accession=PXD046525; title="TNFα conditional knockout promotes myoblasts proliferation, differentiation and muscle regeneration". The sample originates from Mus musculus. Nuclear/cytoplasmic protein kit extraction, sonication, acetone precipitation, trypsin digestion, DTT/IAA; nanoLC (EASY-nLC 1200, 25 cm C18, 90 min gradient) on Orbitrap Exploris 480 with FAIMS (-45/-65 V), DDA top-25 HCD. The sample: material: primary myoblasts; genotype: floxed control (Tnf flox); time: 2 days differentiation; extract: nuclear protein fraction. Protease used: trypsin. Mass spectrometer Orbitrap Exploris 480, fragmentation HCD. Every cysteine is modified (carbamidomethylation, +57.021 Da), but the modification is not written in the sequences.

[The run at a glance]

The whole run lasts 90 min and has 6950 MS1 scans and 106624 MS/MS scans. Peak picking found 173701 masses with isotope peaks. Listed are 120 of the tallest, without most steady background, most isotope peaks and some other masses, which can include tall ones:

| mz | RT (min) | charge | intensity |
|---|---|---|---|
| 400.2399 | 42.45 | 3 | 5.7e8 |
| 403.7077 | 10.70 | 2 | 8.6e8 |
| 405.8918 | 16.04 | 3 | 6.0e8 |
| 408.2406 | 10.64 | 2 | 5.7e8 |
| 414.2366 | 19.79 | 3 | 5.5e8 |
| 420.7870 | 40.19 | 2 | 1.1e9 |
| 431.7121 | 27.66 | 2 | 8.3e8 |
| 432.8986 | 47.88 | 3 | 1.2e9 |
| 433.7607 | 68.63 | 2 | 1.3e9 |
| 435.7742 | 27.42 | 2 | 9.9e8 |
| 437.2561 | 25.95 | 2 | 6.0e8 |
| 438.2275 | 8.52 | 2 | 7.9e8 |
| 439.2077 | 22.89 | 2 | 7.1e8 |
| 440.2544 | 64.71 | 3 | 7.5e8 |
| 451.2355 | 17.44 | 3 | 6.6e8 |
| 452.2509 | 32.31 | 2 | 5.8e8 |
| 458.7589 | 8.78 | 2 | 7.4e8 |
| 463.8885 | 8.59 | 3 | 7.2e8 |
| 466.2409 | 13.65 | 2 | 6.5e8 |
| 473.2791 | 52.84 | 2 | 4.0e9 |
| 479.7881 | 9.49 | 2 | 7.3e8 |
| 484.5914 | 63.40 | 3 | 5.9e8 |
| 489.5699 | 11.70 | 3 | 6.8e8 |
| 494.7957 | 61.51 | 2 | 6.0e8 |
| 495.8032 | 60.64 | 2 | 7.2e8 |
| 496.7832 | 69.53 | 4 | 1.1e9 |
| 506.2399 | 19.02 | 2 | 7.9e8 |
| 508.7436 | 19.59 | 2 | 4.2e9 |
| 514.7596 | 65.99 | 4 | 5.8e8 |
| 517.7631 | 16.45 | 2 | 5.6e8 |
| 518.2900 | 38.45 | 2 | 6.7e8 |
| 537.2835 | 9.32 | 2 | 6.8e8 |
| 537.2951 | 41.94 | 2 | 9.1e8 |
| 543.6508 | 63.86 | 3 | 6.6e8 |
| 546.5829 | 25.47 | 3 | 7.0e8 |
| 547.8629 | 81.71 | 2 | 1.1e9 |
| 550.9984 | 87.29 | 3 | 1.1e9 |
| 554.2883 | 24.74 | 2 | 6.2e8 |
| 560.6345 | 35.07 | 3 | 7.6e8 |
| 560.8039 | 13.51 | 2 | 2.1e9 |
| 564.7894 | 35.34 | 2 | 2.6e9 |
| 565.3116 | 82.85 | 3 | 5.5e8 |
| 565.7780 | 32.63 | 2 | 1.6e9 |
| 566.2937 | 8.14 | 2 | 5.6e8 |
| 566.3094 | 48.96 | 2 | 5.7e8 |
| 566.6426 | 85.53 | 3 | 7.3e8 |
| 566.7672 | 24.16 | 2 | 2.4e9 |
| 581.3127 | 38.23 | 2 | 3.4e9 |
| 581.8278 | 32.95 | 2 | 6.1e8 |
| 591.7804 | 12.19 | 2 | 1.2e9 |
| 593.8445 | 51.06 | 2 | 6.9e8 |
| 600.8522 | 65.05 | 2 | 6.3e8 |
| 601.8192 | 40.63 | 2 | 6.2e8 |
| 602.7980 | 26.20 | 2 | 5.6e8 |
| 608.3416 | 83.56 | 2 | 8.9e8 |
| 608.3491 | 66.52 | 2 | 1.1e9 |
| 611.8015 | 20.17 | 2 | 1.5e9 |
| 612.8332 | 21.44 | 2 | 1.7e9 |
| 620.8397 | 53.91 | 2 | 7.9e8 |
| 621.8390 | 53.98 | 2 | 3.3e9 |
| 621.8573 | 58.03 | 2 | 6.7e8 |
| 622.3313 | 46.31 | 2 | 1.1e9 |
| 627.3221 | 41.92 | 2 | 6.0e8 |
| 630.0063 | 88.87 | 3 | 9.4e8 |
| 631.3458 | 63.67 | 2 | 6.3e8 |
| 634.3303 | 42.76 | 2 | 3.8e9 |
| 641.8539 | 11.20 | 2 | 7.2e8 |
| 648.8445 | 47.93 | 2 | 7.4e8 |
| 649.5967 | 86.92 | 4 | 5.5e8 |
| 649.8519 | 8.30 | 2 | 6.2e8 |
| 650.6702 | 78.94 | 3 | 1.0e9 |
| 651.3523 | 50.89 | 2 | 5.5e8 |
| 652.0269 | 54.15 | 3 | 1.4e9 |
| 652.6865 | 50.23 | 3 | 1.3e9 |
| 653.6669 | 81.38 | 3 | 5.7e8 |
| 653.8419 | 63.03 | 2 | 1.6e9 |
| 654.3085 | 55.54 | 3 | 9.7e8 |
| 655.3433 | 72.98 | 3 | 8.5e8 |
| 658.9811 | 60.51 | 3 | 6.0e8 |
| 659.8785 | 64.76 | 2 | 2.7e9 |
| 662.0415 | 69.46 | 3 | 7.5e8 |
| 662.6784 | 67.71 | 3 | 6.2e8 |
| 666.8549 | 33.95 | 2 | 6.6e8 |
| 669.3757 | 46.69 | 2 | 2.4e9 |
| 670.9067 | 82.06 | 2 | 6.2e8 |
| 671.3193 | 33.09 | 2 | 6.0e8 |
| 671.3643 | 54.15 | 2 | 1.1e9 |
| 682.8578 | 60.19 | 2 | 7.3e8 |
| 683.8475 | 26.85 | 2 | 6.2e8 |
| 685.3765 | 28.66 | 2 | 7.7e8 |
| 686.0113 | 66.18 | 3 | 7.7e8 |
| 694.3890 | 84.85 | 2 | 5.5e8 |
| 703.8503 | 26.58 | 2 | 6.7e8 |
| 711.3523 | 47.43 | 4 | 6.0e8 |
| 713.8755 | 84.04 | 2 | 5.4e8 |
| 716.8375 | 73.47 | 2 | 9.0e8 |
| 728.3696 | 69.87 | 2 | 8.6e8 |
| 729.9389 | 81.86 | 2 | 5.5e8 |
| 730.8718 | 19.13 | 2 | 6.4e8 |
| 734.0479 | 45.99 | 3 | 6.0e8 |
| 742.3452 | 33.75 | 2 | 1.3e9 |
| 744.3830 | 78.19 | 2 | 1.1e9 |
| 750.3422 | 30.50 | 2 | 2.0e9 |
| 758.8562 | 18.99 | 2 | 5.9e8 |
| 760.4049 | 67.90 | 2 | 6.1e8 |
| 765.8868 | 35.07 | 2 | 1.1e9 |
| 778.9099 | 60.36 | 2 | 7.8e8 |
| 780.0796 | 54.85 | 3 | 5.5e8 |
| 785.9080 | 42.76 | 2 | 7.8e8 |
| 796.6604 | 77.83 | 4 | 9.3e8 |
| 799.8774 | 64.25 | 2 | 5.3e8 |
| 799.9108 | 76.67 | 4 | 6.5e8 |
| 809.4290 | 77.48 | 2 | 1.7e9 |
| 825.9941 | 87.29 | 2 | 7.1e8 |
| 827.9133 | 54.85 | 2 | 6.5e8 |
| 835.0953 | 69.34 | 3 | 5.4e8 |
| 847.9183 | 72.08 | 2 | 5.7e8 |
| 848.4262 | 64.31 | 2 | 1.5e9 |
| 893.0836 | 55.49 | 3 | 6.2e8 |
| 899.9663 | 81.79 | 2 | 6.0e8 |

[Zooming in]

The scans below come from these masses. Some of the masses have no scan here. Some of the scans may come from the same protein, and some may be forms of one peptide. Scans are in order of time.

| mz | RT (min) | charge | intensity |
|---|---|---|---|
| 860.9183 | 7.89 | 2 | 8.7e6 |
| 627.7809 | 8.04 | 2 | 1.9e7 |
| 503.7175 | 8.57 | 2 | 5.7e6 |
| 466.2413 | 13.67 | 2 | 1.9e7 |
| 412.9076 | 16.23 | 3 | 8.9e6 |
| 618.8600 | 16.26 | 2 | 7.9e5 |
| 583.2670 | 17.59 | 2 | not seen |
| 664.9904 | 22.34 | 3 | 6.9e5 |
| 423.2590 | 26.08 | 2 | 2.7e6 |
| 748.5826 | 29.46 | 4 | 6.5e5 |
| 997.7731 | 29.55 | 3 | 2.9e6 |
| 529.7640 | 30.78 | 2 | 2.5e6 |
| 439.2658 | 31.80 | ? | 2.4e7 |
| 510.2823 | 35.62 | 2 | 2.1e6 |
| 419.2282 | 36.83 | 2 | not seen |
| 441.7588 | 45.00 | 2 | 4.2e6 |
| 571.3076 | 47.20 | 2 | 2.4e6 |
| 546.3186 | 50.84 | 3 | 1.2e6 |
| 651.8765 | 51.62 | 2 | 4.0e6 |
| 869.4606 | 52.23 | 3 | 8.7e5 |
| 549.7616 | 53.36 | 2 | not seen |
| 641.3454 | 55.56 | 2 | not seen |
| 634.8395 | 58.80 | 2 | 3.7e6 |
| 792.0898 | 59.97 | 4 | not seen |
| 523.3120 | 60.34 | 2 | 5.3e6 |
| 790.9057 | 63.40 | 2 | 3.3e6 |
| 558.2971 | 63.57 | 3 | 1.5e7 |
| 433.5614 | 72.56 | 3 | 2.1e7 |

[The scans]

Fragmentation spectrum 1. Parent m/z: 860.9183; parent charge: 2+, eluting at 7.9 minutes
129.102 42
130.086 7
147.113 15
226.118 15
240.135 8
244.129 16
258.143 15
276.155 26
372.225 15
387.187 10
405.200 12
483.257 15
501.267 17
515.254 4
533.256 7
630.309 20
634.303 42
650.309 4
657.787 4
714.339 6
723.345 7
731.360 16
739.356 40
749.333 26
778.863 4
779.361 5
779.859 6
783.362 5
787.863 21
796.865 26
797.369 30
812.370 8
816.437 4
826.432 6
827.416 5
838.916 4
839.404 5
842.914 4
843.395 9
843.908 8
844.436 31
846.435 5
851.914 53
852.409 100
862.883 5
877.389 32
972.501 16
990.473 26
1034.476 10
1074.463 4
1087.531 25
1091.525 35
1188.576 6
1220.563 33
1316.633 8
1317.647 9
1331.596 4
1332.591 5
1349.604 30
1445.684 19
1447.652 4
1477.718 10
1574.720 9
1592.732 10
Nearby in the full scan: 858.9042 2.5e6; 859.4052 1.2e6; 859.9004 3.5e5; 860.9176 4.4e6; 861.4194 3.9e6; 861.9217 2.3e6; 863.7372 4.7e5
Peptide call: KDKEETIQDTQEEK
Confidence in the match: very strong, 99%
Explained peaks:
p-NH3++	852.41
p-H2O++	851.91
y(5)	634.30
y(1)-H2O	129.10
y(12)++	739.36
y(9)	1091.53
y(10)	1220.56
y(7)	877.39
b(7)	844.44
y(11)	1349.60
y(13)++ iso1	797.37
y(2)	276.16
y(13)++	796.87
y(6)	749.33
y(8)	990.47
b(9)	1087.53
b(13)++	787.86
b(5)	630.31
b(12)	1445.68
b(4)	501.27
b(6)	731.36
b(2)	244.13
b(8)	972.50
b(3)	372.23
y(1)	147.11
b(2)-H2O	226.12
b(4)-H2O	483.26
y(2)-H2O	258.14
y(3)	405.20
y(13)	1592.73
y(12)	1477.72
y(3)-H2O	387.19
b(11) iso1	1317.65
b(13)	1574.72
b(11)	1316.63
y(4)	533.26
b(12)++	723.35
y(1)-NH3	130.09
b(10)	1188.58
b(6)-NH3	714.34
b(7)-H2O	826.43
b(13)-H2O++ iso2	779.86
b(13)-H2O++ iso1	779.36
b(7)-NH3	827.42
y(11)-NH3	1332.59
b(13)-H2O++	778.86
y(11)-H2O	1331.60
b(11)-NH3++	650.31

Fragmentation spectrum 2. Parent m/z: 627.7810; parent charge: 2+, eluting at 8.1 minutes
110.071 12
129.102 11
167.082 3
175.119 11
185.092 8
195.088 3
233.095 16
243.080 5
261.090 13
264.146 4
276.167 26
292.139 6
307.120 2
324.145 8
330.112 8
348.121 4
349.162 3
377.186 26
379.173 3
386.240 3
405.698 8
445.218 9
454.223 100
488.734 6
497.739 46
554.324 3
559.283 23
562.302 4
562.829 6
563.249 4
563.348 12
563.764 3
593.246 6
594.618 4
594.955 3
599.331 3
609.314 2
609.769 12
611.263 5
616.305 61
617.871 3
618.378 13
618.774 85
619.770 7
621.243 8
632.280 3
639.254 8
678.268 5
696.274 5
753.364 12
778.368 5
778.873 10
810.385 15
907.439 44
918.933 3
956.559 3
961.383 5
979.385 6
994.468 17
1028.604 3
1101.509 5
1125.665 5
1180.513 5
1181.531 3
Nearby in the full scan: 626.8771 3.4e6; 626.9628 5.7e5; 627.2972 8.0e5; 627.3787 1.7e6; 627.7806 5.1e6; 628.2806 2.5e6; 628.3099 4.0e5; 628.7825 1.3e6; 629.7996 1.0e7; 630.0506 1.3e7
Peptide call: EMSPGHGPGETR
Confidence in the match: very strong, 99%
Explained peaks:
y(9)++	454.22
p-H2O++	618.77
y(6)	616.31
y(10)++	497.74
y(9)	907.44
y(7)++	377.19
y(2)	276.17
y(5)	559.28
y(10)	994.47
a(2)	233.10
y(8)	810.39
b(2)	261.09
Imm-H	110.07
y(7)	753.36
y(1)	175.12
y(9)-H2O++	445.22
SP internal	185.09
b(3)-H2O	330.11
b(6)-H2O	621.24
b(6)	639.25
y(8)++	405.70
y(10)-H2O++	488.73
b(10)	979.39
PGH internal	292.14
a(6)	611.26
b(2)-H2O	243.08
b(7)	696.27
b(10)-H2O	961.38
b(7)-H2O	678.27
b(3)	348.12
GH internal	195.09
SPGH internal	379.17
SP-H2O internal	167.08
PGHG internal	349.16

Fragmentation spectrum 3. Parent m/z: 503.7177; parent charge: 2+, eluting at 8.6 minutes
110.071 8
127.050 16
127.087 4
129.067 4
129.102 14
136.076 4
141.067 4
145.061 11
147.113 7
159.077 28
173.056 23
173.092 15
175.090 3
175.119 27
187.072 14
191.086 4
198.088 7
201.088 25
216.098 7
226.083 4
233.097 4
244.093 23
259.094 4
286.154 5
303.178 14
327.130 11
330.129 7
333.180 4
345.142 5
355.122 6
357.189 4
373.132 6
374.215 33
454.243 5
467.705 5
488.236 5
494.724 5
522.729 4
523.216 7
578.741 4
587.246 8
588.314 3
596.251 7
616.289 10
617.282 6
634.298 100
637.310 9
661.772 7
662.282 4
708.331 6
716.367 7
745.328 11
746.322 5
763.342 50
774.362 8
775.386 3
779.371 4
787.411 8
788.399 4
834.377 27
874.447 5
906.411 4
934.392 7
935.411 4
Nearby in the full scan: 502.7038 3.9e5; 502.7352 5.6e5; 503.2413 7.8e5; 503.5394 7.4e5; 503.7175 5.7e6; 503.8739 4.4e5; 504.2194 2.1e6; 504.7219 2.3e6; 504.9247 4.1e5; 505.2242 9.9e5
Peptide call: GDAEEMAQR
Confidence in the match: very strong, 99%
Explained peaks:
y(5)	634.30
y(6)	763.34
y(3)	374.22
DA-CO internal	159.08
y(7)	834.38
y(1)	175.12
AE internal	201.09
b(2)	173.06
b(3)	244.09
AE-CO internal	173.09
y(2)	303.18
DA internal	187.07
a(2)	145.06
y(6)-H2O	745.33
y(5)-H2O	616.29
a(3)	216.10
AEE internal	330.13
b(4)-H2O	355.12
b(4)	373.13
a(4)	345.14
y(6)-NH3	746.32
y(2)-NH3	286.15
EE internal	259.09
b(3)-H2O	226.08
y(3)-NH3	357.19

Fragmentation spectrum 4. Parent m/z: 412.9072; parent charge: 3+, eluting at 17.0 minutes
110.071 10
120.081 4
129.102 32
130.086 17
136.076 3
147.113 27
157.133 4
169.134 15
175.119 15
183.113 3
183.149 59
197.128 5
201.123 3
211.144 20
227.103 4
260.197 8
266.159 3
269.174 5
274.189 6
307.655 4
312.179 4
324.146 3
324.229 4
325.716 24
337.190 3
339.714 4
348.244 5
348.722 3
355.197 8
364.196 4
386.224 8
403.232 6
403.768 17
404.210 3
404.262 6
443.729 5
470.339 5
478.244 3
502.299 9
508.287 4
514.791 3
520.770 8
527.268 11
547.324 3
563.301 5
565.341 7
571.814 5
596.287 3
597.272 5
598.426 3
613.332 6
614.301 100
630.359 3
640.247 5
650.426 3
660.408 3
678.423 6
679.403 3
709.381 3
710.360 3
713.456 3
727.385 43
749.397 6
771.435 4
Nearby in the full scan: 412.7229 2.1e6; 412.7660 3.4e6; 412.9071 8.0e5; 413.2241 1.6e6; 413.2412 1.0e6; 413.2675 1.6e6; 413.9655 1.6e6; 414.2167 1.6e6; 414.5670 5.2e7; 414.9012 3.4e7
Peptide call: KHLEVQVEVR
Confidence in the match: strong, 90%
Explained peaks:
y(1)	175.12
Imm-H	110.07
y(4)	502.30
y(3)	403.23
y(2)	274.19
y(5)-NH3	613.33
b(4)	508.29
y(5)	630.36
b(2)	266.16

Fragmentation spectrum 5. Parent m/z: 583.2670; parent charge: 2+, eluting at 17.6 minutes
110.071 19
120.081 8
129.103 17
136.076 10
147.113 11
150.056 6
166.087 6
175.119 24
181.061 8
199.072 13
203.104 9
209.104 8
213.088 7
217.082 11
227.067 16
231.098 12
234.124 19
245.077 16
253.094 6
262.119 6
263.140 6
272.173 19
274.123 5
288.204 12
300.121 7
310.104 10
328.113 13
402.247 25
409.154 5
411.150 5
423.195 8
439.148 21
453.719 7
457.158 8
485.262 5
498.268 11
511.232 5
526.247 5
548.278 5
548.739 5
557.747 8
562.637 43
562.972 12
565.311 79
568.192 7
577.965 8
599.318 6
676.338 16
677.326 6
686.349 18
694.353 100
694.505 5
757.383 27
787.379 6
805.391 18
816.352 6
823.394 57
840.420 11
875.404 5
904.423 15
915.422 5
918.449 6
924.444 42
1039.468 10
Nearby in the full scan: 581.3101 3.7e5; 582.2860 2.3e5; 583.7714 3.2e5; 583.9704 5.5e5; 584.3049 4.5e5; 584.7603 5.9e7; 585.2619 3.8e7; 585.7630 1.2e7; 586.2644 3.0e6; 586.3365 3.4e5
Peptide call: NFM[Oxidation]ASTPEPR
Confidence in the match: very strong, 99%
Explained peaks:
y(7)	757.38
y(1)	175.12
y(2)	272.17
a(2)	234.12
y(6)	686.35
y(8)	904.42
y(8)-CH4SO	840.42
y(4)	498.27
Imm-F	120.08
b(2)	262.12
y(5)	599.32
b(3)	409.15
y(9)++	526.25

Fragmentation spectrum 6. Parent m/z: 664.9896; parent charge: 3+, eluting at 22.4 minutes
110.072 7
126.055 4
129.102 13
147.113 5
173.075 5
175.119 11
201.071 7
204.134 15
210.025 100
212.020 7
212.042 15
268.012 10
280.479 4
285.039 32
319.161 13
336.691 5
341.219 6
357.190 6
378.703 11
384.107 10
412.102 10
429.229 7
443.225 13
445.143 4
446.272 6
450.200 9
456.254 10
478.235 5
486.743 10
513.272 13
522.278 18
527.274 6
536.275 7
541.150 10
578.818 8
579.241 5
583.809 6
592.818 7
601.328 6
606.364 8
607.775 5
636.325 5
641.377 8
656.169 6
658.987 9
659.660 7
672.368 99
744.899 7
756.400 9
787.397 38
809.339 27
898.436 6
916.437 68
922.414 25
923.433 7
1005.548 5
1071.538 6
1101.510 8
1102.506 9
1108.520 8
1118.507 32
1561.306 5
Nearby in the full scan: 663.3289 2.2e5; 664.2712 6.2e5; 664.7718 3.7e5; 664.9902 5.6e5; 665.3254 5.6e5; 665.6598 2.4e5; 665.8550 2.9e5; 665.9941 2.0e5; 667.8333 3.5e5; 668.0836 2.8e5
Peptide call: RAEVGKDESVITEEMN[Deamidated]GK
Confidence in the match: very strong, 99%
Explained peaks:
y(7)	809.34
y(8)	922.41
y(2)	204.13
y(3)	319.16
y(1)-H2O	129.10
b(8)++	443.23
b(5)	513.27
b(7)++	378.70
b(4)	456.25
b(9)++	486.74
b(7)	756.40
y(4)	450.20
p-H2O+++	658.99
y(10)	1108.52
b(6)	641.38
b(10)++	536.28
b(11)++	592.82
b(3)	357.19
b(10)-H2O++	527.27
b(10)	1071.54
b(11)-H2O++	583.81
y(5)	579.24
b(9)-NH3++	478.24
y(1)	147.11

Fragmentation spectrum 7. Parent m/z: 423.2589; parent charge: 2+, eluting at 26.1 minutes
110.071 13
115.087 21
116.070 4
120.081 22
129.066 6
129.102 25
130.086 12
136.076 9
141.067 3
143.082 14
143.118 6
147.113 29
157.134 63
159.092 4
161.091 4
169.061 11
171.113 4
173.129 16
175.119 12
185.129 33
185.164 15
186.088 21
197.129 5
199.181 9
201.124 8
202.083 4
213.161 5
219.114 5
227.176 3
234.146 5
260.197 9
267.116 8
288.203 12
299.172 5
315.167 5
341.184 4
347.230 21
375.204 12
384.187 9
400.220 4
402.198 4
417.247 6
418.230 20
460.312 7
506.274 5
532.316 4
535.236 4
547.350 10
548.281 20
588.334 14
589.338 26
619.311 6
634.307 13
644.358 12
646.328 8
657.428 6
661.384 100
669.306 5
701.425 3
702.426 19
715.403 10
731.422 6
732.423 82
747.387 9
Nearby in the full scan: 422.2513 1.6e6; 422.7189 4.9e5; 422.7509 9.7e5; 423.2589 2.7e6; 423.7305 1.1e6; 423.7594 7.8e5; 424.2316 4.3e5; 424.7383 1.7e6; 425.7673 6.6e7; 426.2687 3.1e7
Peptide call: LANSISLK
Confidence in the match: very strong, 99%
Explained peaks:
y(6)	661.38
y(7)	732.42
a(2)	157.13
b(2)	185.13
y(1)	147.11
y(1)-H2O	129.10
AN internal	186.09
y(3)	347.23
SI-CO internal	173.13
y(6)-NH3	644.36
y(1)-NH3	130.09
y(5)	547.35
y(7)-NH3	715.40
y(2)	260.20
SI internal	201.12
y(4)	460.31
NSI internal	315.17
b(3)	299.17
NSIS internal	402.20
NS internal	202.08

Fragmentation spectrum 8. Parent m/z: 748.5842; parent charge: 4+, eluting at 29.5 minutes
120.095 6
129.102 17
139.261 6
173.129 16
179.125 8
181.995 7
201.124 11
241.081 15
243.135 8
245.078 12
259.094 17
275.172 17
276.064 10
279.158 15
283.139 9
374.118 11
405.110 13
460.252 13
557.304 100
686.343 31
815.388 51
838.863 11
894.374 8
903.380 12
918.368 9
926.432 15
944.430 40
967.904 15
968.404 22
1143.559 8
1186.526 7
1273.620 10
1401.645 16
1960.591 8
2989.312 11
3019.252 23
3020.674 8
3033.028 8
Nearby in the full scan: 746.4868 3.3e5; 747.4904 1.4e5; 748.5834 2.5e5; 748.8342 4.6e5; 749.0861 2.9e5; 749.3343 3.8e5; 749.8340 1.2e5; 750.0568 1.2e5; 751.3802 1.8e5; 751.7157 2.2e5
Peptide call: VTEGTIREEQEECDEELEEEPGQGAK
Confidence in the match: strong, 90%
Explained peaks:
y(6)	557.30
y(8)	815.39
y(9)	944.43
y(7)	686.34
b(16)++ iso1	968.40
EE internal	259.09
y(1)-H2O	129.10
y(3)	275.17
a(2)	173.13
b(12)	1401.65
y(6)++	279.16
EE-H2O internal	241.08
y(9)-H2O	926.43
b(16)++	967.90
y(5)	460.25
ECD internal	405.11
b(15)++	903.38
DE internal	245.08
DEE internal	374.12
b(14)++	838.86
b(2)	201.12
CD internal	276.06
PGQ internal	283.14
b(10)	1143.56
b(15)-H2O++	894.37
EL internal	243.14

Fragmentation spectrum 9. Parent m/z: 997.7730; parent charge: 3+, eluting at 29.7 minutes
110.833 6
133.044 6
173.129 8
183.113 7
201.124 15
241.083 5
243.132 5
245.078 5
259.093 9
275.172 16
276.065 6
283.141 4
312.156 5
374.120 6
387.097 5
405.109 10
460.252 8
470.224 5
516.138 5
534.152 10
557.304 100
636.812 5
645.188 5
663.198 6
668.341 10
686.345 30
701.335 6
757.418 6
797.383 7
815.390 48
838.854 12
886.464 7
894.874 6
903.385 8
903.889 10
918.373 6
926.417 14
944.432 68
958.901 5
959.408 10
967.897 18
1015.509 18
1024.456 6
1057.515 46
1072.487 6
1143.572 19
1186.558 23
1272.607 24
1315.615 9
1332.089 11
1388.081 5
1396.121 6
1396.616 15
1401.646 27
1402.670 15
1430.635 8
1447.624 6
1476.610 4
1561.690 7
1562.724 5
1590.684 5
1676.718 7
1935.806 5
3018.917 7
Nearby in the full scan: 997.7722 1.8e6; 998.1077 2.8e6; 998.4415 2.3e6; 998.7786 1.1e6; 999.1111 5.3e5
Same neutral mass as scan 8, at another charge and at about the same time. Recurring here: scan 8's b(15)++, b(16)++, y(3), y(5), y(6), y(7), y(8) and y(9).
Peptide call: VTEGTIREEQEECDEELEEEPGQGAK
Confidence in the match: very strong, 99%
Explained peaks:
y(6)	557.30
y(9)	944.43
y(8)	815.39
y(10)	1057.52
y(7)	686.35
b(12)	1401.65
b(11)	1272.61
y(11)	1186.56
b(10)	1143.57
b(9)	1015.51
b(16)++	967.90
y(3)	275.17
y(24)++ iso1	1396.62
b(2)	201.12
y(9)-H2O	926.42
b(14)++	838.85
EECD internal	534.15
ECD internal	405.11
b(16)-H2O++ iso1	959.41
b(15)++ iso1	903.89
y(7)-H2O	668.34
y(12)	1315.62
EE internal	259.09
a(2)	173.13
y(5)	460.25
b(15)++	903.39
y(13)	1430.64
y(8)-H2O	797.38
b(14)	1676.72
b(13)	1561.69
b(8)	886.46
b(2)-H2O	183.11
y(24)++	1396.12
b(17)++	1024.46
b(12)++	701.34
CD internal	276.07
DEE internal	374.12
b(7)	757.42
b(15)-NH3++	894.87
Imm-C(cam)	133.04
b(3)-H2O	312.16
y(14)	1590.68
EL internal	243.13
b(11)++	636.81
b(16)-H2O++	958.90
ECD-H2O internal	387.10
EE-H2O internal	241.08
DE internal	245.08
b(5)-H2O	470.22
PGQ internal	283.14

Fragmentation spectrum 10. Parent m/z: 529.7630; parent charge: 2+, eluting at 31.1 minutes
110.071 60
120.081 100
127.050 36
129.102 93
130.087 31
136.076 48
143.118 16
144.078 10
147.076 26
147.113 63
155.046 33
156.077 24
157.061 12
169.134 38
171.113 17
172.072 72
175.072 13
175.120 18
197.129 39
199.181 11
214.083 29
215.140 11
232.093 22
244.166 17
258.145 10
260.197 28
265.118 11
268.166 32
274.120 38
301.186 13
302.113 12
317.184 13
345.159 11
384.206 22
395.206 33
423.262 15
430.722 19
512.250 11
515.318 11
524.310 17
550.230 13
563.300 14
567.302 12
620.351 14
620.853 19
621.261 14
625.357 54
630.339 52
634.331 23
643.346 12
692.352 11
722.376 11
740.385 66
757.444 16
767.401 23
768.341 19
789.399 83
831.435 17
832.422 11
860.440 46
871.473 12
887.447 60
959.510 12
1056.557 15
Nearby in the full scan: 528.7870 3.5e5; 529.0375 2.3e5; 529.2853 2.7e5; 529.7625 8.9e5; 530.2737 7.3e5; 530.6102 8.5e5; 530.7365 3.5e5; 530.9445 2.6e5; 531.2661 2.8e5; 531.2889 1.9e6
Peptide call: GNFDTTYIK
Confidence in the match: very strong, 99%
Explained peaks:
Imm-F	120.08
y(1)-H2O	129.10
b(2)	172.07
y(6)	740.39
y(1)	147.11
y(7)	887.45
y(5)	625.36
Imm-Y	136.08
b(2)-NH3	155.05
y(1)-NH3	130.09
y(2)	260.20
y(4)	524.31
y(3)	423.26
b(3)-NH3	302.11
y(6)-H2O	722.38
a(2)	144.08

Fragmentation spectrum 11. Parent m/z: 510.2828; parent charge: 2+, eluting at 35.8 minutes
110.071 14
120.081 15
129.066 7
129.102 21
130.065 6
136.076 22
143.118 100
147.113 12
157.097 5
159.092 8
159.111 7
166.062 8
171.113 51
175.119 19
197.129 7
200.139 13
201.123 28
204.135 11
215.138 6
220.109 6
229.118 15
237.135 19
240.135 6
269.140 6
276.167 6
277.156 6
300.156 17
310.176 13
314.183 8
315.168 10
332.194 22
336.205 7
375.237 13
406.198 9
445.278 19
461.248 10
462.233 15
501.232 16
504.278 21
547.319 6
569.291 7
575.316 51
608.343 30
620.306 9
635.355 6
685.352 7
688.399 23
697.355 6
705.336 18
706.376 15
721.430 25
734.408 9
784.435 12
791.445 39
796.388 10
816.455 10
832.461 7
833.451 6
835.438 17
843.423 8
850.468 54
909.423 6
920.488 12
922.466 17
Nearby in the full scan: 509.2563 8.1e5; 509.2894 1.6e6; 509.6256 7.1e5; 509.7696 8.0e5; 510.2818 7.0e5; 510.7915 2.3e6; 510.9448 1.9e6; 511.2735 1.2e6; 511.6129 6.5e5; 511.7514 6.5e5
Peptide call: VEGTTMLIR
Confidence in the match: strong, 90%
Explained peaks:
y(7)	791.45
a(2)	201.12
y(1)	175.12
b(2)	229.12
y(8)	920.49
Likely co-fragmented peptide: EKESLQQLAEVTR (3+, m/z 510.94): y(2) 276.17, y(3) 375.24, y(4) 504.28, y(5) 575.32, y(6) 688.40, y(7) 816.46, b(7) 843.42

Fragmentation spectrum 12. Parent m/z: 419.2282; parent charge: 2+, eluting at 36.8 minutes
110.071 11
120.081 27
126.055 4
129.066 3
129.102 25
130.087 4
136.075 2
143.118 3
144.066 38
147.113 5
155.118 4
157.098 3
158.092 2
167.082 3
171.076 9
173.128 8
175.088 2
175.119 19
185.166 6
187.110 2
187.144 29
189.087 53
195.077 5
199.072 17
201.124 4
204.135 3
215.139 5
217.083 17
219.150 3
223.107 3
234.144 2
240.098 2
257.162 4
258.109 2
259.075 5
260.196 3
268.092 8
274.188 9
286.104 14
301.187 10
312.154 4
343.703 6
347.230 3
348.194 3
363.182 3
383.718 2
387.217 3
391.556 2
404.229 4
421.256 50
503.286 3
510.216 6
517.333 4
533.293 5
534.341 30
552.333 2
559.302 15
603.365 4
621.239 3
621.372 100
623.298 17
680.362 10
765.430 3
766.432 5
Peptide call: DTSLFVR
Confidence in the match: very strong, 99%
Explained peaks:
y(5)	621.37
a(2)	189.09
y(3)	421.26
y(4)	534.34
Imm-F	120.08
y(1)	175.12
b(2)	217.08
b(2)-H2O	199.07
b(3)-H2O	286.10
y(2)	274.19
SL-CO internal	173.13
y(3)-NH3	404.23
SL internal	201.12
y(5)-H2O	603.37
y(2)-NH3	257.16
SLF internal	348.19
y(1)-NH3	158.09

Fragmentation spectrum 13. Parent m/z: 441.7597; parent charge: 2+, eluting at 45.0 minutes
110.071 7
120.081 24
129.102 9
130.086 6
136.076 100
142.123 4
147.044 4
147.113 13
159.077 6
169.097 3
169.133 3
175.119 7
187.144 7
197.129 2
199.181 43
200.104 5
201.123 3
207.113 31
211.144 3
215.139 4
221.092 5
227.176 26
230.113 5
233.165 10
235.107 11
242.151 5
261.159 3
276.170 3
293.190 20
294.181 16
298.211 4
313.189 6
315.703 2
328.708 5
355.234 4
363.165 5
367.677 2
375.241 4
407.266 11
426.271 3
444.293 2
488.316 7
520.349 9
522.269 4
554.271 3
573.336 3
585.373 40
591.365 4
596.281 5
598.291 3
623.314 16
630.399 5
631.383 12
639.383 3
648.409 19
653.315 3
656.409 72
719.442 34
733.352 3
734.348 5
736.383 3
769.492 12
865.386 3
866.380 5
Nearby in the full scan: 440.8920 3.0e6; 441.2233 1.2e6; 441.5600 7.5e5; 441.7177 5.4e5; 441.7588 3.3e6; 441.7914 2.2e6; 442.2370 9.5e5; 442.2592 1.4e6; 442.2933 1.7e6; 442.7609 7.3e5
Peptide call: YAQILFK
Confidence in the match: very strong, 99%
Explained peaks:
Imm-Y	136.08
y(6)	719.44
a(2)	207.11
Imm-F	120.08
y(5)	648.41
y(2)	294.18
y(1)	147.11
y(5)-NH3	631.38
y(3)	407.27
b(2)	235.11
LF-CO internal	233.17
y(4)	520.35
y(1)-H2O	129.10
y(1)-NH3	130.09
AQI internal	313.19
QI internal	242.15
b(3)	363.17
AQ internal	200.10
QIL internal	355.23
AQIL internal	426.27
y(2)-H2O	276.17
LF internal	261.16
Likely co-fragmented peptide: IIAPLVTR (2+, m/z 441.79): y(1) 175.12, b(2) 227.18, b(3) 298.21, y(4) 488.32, y(5) 585.37, y(6) 656.41, y(7) 769.49

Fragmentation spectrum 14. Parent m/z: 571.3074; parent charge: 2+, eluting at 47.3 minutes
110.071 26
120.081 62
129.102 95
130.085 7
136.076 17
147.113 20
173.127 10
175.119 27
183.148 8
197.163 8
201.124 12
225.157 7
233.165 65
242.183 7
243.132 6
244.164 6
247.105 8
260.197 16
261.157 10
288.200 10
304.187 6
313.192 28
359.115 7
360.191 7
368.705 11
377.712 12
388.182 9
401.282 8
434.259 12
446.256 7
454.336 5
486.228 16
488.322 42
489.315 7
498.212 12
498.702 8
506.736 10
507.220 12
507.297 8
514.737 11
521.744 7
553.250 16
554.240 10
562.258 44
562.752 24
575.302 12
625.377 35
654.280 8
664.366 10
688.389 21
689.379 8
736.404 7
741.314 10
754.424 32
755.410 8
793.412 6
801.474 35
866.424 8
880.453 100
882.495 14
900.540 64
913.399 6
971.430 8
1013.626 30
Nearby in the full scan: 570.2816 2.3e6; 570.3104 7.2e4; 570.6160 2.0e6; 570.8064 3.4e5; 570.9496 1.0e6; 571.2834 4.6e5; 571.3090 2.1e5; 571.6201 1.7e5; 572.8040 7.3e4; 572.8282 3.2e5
Peptide call: [Gln->pyro-Glu]-QYIEHSILR
Confidence in the match: very strong, 99%
Explained peaks:
y(4)	488.32
y(5)	625.38
y(6)	754.42
y(5)++	313.19
y(1)	175.12
Imm-H	110.07
Imm-Y	136.08
y(7)++	434.26
y(6)++	377.71
y(6)-H2O++	368.71
y(2)	288.20
b(6)	741.31
b(3)	388.18
b(5)	654.28
a(2)	247.11
y(3)	401.28
y(6)-H2O	736.40
a(3)	360.19
y(5)-H2O++	304.19

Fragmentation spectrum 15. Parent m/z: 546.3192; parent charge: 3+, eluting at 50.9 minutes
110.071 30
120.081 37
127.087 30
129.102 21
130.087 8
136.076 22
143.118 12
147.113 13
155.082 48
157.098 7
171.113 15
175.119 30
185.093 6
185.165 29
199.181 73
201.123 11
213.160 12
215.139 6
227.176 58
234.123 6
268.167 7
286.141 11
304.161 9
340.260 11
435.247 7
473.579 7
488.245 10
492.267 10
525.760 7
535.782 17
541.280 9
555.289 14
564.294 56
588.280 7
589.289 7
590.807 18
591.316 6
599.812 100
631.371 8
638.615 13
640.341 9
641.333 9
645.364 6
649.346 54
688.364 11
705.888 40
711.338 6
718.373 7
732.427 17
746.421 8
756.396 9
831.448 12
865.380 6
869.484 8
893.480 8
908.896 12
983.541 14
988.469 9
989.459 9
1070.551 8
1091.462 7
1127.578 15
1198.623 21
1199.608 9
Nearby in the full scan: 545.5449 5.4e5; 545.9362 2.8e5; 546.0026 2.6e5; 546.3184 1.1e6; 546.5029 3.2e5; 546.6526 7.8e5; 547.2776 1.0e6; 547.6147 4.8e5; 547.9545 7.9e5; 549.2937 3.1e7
Peptide call: LLIVAGSGGHTTEILR
Confidence in the match: very strong, 99%
Explained peaks:
y(12)++	599.81
a(2)	199.18
b(2)	227.18
y(11)++	564.29
y(13)++	649.35
y(14)++	705.89
Imm-H	110.07
y(1)	175.12
IV-CO internal	185.17
y(12)	1198.62
y(12)-H2O++	590.81
y(6)	732.43
y(10)++	535.78
VA internal	171.11
y(11)	1127.58
y(11)-H2O++	555.29
IV internal	213.16
VA-CO internal	143.12
b(3)	340.26
y(9)++	492.27
y(13)-H2O++	640.34
y(10)	1070.55
y(5)	631.37
y(7)	869.48
y(7)++	435.25

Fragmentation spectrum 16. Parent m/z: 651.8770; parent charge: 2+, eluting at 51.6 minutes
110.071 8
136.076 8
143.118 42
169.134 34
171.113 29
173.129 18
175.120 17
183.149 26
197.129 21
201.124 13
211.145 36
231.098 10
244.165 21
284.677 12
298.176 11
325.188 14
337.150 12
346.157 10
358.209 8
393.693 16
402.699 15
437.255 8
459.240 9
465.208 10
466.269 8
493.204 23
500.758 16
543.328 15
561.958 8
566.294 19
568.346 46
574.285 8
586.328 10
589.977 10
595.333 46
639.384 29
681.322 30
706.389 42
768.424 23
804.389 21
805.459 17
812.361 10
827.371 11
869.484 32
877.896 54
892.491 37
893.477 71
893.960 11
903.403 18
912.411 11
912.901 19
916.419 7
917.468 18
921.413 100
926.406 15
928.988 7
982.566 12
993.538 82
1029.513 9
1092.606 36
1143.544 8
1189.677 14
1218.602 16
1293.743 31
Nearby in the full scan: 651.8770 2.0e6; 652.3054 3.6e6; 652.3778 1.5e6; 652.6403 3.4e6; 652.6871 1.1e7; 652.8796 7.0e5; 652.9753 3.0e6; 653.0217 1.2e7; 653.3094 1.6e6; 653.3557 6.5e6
Peptide call: IPVTSVYSAPLR
Confidence in the match: very strong, 99%
Explained peaks:
y(9)	993.54
y(11)++	595.33
y(6)	706.39
y(8)	892.49
y(10)	1092.61
b(2)	211.15
a(2)	183.15
y(7)	805.46
y(1)	175.12
y(5)	543.33
PVT internal	298.18
y(11)-H2O++	586.33
Imm-Y	136.08
Likely co-fragmented peptide: VAPEEHPTLLTEAPLNPK (3+, m/z 652.69): b(2) 171.11, y(2) 244.17, y(3) 358.21, y(5) 568.35, y(6) 639.38, y(7) 768.42, y(12) 1293.74

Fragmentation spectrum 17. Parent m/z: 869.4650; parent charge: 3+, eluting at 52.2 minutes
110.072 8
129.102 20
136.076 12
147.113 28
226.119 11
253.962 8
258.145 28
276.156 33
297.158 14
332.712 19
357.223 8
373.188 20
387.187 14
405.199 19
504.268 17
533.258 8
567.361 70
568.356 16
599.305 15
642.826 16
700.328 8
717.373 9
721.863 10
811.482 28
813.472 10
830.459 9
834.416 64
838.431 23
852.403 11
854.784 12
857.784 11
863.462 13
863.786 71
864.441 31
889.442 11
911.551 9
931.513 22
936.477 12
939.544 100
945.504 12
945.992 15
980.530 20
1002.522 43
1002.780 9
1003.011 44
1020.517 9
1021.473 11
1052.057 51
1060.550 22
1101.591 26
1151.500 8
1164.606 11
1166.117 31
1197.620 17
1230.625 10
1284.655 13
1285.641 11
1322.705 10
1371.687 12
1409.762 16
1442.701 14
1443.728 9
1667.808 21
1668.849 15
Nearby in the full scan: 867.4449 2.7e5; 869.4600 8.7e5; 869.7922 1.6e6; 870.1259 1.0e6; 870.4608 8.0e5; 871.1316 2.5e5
Peptide call: RVTPLPFQPQASSHETLNVVEEK
Confidence in the match: strong, 90%
Explained peaks:
b(8)	939.54
p-NH3+++	863.79
b(5)	567.36
y(15)++	834.42
b(19)++	1052.06
b(18)++	1002.52
y(2)	276.16
b(21)++	1166.12
y(1)	147.11
b(7)	811.48
y(2)-H2O	258.15
b(20)++	1101.59
b(15)++	838.43
y(9)	1060.55
y(8)	931.51
y(15)	1667.81
PFQ internal	373.19
y(1)-H2O	129.10
b(6)++	332.71
y(3)	405.20
y(4)	504.27
y(10)	1197.62
y(11)++	642.83
b(13)	1409.76
y(10)++	599.31
y(3)-H2O	387.19
PQA internal	297.16
y(13)	1442.70
p-H2O+++	863.46
y(11)	1284.66
b(17)-H2O++	936.48
y(12)	1371.69
b(17)++	945.50
y(16)-H2O++	889.44
QP internal	226.12
b(22)++	1230.63
y(13)++	721.86
b(12)	1322.71
y(6)	717.37
a(8)	911.55
y(7)	830.46
y(18)++	1020.52
Imm-H	110.07
b(3)	357.22

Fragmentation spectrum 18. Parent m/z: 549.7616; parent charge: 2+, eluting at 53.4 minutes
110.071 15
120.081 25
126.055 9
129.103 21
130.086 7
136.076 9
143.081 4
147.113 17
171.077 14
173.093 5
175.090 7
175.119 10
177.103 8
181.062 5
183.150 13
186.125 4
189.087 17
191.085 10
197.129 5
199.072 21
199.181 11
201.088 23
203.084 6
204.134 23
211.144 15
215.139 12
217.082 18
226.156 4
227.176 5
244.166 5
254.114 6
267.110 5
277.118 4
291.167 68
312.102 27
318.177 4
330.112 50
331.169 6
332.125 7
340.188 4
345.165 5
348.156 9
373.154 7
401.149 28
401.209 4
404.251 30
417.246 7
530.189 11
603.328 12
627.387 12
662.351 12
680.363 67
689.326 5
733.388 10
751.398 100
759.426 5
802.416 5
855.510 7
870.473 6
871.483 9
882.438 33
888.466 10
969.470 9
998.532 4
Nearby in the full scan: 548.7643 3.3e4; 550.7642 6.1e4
Peptide call: ESMAEFLSGK
Confidence in the match: very strong, 99%
Explained peaks:
y(7)	751.40
y(3)	291.17
y(6)	680.36
b(3)-H2O	330.11
y(8)	882.44
y(4)	404.25
b(4)-H2O	401.15
Imm-F	120.08
y(2)	204.13
AE internal	201.09
y(1)-H2O	129.10
b(2)-H2O	199.07
b(2)	217.08
y(1)	147.11
a(2)	189.09
y(6)-H2O	662.35
b(5)-H2O	530.19
y(7)-H2O	733.39
AEF internal	348.16
y(9)	969.47
MAE internal	332.13
y(1)-NH3	130.09
MA-CO internal	175.09
MA internal	203.08
AE-CO internal	173.09
EF internal	277.12
y(2)-H2O	186.13

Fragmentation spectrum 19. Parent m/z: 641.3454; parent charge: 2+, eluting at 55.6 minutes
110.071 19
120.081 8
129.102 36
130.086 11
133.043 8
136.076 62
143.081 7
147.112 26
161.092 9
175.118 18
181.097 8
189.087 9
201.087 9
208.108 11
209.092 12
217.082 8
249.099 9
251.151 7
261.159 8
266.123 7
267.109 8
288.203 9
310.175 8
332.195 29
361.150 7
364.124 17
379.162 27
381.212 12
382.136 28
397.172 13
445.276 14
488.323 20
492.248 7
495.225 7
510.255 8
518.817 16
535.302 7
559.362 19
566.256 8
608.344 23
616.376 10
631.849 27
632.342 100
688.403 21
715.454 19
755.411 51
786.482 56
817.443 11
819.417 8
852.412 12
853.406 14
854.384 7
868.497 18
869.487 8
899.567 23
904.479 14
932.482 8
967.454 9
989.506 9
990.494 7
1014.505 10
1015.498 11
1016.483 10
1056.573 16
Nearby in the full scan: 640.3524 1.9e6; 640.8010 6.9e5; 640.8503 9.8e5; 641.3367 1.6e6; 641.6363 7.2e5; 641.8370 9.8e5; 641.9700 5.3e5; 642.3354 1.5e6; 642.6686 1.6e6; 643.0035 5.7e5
Peptide call: QPSTLFYLGQK
Confidence in the match: very strong, 99%
Explained peaks:
p-H2O++	632.34
Imm-Y	136.08
y(6)	755.41
y(1)-H2O	129.10
y(3)	332.20
y(1)	147.11
y(5)	608.34
y(7)	868.50
y(9)	1056.57
y(4)	445.28
b(4)-NH3	397.17
b(2)-NH3	209.09
b(2)-H2O	208.11
y(1)-NH3	130.09
b(9)-H2O	989.51
ST internal	189.09
ST-CO internal	161.09
b(7)-H2O	819.42
b(5)-NH3	510.26
Imm-F	120.08
b(8)-H2O	932.48
LF internal	261.16
b(9)-NH3	990.49

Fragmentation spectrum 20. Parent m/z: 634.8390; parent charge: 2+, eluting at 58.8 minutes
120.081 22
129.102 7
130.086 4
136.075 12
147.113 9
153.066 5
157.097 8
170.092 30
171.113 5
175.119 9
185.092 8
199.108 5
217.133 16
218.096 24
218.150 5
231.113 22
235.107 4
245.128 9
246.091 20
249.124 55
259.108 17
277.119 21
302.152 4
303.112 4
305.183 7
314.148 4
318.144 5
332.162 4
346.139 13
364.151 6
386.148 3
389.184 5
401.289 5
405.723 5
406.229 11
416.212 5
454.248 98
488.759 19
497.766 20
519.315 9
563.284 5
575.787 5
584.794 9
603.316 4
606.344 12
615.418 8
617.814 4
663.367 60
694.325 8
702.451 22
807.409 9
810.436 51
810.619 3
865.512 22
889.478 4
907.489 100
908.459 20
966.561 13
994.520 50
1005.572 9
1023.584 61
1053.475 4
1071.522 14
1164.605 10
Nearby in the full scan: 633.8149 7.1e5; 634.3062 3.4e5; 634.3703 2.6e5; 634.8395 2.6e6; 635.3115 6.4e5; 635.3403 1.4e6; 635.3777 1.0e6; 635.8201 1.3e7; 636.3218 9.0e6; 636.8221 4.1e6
Peptide call: NMGTYSTLLIR
Confidence in the match: very strong, 99%
Explained peaks:
y(9)	1023.58
a(2)	218.10
y(7)	865.51
y(6)	702.45
b(2)	246.09
y(8)	966.56
Imm-Y	136.08
y(9)-H2O	1005.57
y(1)	175.12
y(5)	615.42
y(3)	401.29
b(3)	303.11
b(4)-H2O	386.15
Likely co-fragmented peptide: EFSPFGSITSAK (2+, m/z 635.82): y(1) 147.11, y(2) 218.15, b(2) 277.12, y(3) 305.18, b(3) 364.15, y(4) 406.23, y(5) 519.32, y(6) 606.34, y(7) 663.37, y(8) 810.44, y(9) 907.49, y(10) 994.52

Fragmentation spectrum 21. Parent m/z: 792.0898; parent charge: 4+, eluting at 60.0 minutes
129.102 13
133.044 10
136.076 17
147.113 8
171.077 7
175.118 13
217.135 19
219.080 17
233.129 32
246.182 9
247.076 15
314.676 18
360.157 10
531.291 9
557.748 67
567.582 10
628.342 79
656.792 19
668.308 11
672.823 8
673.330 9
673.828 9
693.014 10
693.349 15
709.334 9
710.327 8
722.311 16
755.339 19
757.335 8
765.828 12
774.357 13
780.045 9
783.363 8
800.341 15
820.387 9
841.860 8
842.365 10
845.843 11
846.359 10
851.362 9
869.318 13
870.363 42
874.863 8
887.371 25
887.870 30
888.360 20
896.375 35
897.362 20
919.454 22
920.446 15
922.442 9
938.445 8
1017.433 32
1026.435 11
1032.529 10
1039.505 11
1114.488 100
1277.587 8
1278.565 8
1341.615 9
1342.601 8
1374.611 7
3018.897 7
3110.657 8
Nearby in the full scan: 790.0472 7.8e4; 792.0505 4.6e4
Peptide call: DMEDNKPKPEQMSCTPYPFDSFCDVK
Confidence in the match: very strong, 99%
Explained peaks:
y(9)	1114.49
y(9)++	557.75
y(7)	870.36
b(15)++	896.38
y(8)	1017.43
b(15)-NH3++	887.87
b(15)-H2O++	887.37
y(6)	755.34
b(11)++	656.79
Imm-Y	136.08
a(2)	219.08
b(12)++	722.31
b(2)	247.08
y(1)-H2O	129.10
b(13)++	765.83
y(5)	668.31
b(14)++	845.84
b(17)++	1026.44
PFD internal	360.16
Imm-C(cam)	133.04
y(2)	246.18
y(1)	147.11
y(11)	1374.61
Likely co-fragmented peptide: KDLYANNVLSGGTTM[Oxidation]YPGIADR (3+, m/z 791.40): y(1) 175.12, y(5) 531.29, y(6) 628.34, y(8) 938.45, y(13) 1341.62

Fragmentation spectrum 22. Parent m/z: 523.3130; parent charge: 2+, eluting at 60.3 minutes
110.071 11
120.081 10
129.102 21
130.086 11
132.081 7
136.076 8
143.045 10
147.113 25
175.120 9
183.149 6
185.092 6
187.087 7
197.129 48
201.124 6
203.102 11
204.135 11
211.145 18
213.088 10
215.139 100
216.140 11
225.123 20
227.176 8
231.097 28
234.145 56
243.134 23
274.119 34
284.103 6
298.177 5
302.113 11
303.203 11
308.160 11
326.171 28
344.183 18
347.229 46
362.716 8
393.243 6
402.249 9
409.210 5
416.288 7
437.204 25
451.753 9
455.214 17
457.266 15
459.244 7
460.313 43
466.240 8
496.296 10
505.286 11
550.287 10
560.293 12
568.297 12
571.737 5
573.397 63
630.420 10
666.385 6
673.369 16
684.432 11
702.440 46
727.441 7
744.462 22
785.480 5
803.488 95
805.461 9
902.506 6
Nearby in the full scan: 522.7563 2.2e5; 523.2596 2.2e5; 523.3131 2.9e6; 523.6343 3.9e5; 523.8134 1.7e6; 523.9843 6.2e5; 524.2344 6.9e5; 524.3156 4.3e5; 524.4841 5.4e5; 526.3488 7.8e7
Peptide call: ELTELLLSK
Confidence in the match: very strong, 99%
Explained peaks:
a(2)	215.14
y(7)	803.49
y(5)	573.40
y(2)	234.15
y(6)	702.44
y(3)	347.23
y(4)	460.31
b(3)-H2O	326.17
TE internal	231.10
y(1)	147.11
b(2)	243.13
y(1)-H2O	129.10
b(2)-H2O	225.12
b(3)	344.18
b(4)-H2O	455.21
LTEL internal	457.27
b(5)-H2O	568.30
y(6)-H2O	684.43
TE-CO internal	203.10
y(1)-NH3	130.09
TE-H2O internal	213.09
y(7)++	402.25
LL internal	227.18
y(7)-H2O++	393.24
LS internal	201.12
y(7)-H2O	785.48

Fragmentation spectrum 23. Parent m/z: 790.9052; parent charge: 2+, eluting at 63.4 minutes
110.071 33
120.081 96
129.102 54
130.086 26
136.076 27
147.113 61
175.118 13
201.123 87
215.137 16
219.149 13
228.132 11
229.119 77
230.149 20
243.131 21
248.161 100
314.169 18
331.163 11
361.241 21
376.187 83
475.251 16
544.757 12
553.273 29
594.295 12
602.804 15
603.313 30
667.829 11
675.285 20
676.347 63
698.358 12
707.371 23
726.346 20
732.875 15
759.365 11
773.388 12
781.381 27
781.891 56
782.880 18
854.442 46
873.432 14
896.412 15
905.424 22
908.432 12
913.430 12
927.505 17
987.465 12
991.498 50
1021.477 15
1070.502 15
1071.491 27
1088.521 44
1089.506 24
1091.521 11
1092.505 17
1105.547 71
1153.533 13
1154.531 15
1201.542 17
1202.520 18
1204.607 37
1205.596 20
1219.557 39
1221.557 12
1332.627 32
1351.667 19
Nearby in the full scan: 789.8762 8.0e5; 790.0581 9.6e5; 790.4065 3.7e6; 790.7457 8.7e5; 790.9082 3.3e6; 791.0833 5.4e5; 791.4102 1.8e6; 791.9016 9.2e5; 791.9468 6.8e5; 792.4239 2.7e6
Peptide call: DIFVNHFNTMITK selected as M+1
Confidence in the match: very strong, 99%
Explained peaks:
y(2)	248.16
Imm-F	120.08
a(2)	201.12
b(3)	376.19
b(2)	229.12
y(9)	1105.55
y(11)++	676.35
y(1)	147.11
p-NH3++	781.89
y(1)-H2O	129.10
y(8)	991.50
y(7)	854.44
b(9)	1088.52
b(10)	1219.56
y(10)	1204.61
Imm-H	110.07
b(11)	1332.63
y(9)++	553.27
b(9)-NH3	1071.49
p-H2O++	781.38
y(1)-NH3	130.09
y(6)	707.37
y(3)	361.24
b(6)	726.35
y(2)-H2O	230.15
y(11)	1351.67
b(10)-NH3	1202.52
b(10)-H2O	1201.54
IT internal	215.14
b(4)	475.25
b(9)-H2O	1070.50
y(10)++	602.80
y(12)++	732.88
b(7)	873.43
a(6)	698.36
b(8)	987.47
b(9)++	544.76
y(10)-NH3++	594.30
y(11)-NH3++	667.83

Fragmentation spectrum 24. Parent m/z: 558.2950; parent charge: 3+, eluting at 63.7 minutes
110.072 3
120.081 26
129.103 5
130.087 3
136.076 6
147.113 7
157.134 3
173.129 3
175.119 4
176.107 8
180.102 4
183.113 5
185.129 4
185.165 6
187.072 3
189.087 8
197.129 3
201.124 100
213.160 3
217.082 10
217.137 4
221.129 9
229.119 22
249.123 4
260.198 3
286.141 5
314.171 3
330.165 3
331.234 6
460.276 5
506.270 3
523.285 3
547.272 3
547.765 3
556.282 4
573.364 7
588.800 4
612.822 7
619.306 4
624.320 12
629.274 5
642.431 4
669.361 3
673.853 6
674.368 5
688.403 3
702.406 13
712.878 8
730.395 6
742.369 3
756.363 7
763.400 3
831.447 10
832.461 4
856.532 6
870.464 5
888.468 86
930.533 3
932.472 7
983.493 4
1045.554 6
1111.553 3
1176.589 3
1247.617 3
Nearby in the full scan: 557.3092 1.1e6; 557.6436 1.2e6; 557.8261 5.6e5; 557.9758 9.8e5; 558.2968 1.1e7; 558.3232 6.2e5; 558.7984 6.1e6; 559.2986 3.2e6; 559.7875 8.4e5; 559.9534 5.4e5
Peptide call: FTSLLQNLHSDLER
Confidence in the match: very strong, 99%
Explained peaks:
Imm-F	120.08
a(2)	221.13
y(12)++	712.88
y(10)++	612.82
y(6)	756.36
y(8)	983.49
y(5)	619.31
b(2)	249.12
y(1)	175.12
y(9)++	556.28
Imm-H	110.07
y(9)-NH3++	547.77
y(13)++	763.40
y(9)	1111.55
y(9)-H2O++	547.27
y(11)++	669.36
Likely co-fragmented peptide: SELVAMLEEEELRK (3+, m/z 559.29): y(1) 147.11, b(2) 217.08, b(3) 330.17, y(7) 932.47, y(8) 1045.55, y(9) 1176.59

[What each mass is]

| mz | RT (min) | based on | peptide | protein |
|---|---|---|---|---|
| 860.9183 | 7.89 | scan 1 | KDKEETIQDTQEEK | Epb41l2 |
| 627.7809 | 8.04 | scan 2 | EMSPGHGPGETR | Epb41l2 |
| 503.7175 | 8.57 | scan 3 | GDAEEMAQR | Epb41l2 |
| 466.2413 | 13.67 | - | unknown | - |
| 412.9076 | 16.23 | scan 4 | KHLEVQVEVR | Epb41l2 |
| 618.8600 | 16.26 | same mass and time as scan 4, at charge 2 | KHLEVQVEVR | Epb41l2 |
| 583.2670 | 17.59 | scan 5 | NFM[Oxidation]ASTPEPR | Epb41l2 |
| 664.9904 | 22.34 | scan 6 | RAEVGKDESVITEEMN[Deamidated]GK | Epb41l2 |
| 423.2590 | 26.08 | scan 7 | LANSISLK | Samd9l |
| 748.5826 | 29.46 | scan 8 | VTEGTIREEQEECDEELEEEPGQGAK | Epb41l2 |
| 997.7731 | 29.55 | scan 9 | VTEGTIREEQEECDEELEEEPGQGAK | Epb41l2 |
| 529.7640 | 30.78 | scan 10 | GNFDTTYIK | Samd9l |
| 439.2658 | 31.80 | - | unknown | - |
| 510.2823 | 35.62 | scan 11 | VEGTTMLIR | Iba57 |
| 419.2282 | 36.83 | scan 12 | DTSLFVR | Samd9l |
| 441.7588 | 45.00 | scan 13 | YAQILFK | Samd9l |
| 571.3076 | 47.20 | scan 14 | [Gln->pyro-Glu]-QYIEHSILR | Samd9l |
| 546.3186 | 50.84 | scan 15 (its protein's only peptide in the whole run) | LLIVAGSGGHTTEILR | Alg14 (rests on one peptide) |
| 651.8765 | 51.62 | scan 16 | IPVTSVYSAPLR | Samd9l |
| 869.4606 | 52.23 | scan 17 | RVTPLPFQPQASSHETLNVVEEK | Epb41l2 |
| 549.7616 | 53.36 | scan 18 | ESMAEFLSGK | Samd9l |
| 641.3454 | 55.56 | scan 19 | QPSTLFYLGQK | Samd9l |
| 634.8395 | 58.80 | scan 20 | NMGTYSTLLIR | Samd9l |
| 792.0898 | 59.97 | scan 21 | DMEDNKPKPEQMSCTPYPFDSFCDVK | Samd9l |
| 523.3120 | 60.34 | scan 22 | ELTELLLSK | Samd9l |
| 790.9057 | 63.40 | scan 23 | DIFVNHFNTMITK selected as M+1 | Samd9l |
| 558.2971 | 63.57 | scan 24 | FTSLLQNLHSDLER | Samd9l |
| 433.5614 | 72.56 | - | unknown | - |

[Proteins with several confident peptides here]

- Scans 1, 2, 3, 4, 5, 6, 8, 9 and 17: 8 peptides of Band 4.1-like protein 2 (Epb41l2, O70318). These scans cover residues 126-144, 164-177, 637-646, 654-676, 678-707 and 744-769 of its 988 residues.
- Scans 7, 10, 12, 13, 14, 16, 18, 19, 20, 21, 22, 23 and 24: 13 peptides of Sterile alpha motif domain-containing protein 9-like (Samd9l, Q69Z37). These scans cover residues 33-39, 145-179, 254-266, 334-340, 842-849, 885-893, 954-964, 1199-1208, 1226-1239, 1259-1267, 1448-1458 and 1523-1534 of its 1561 residues.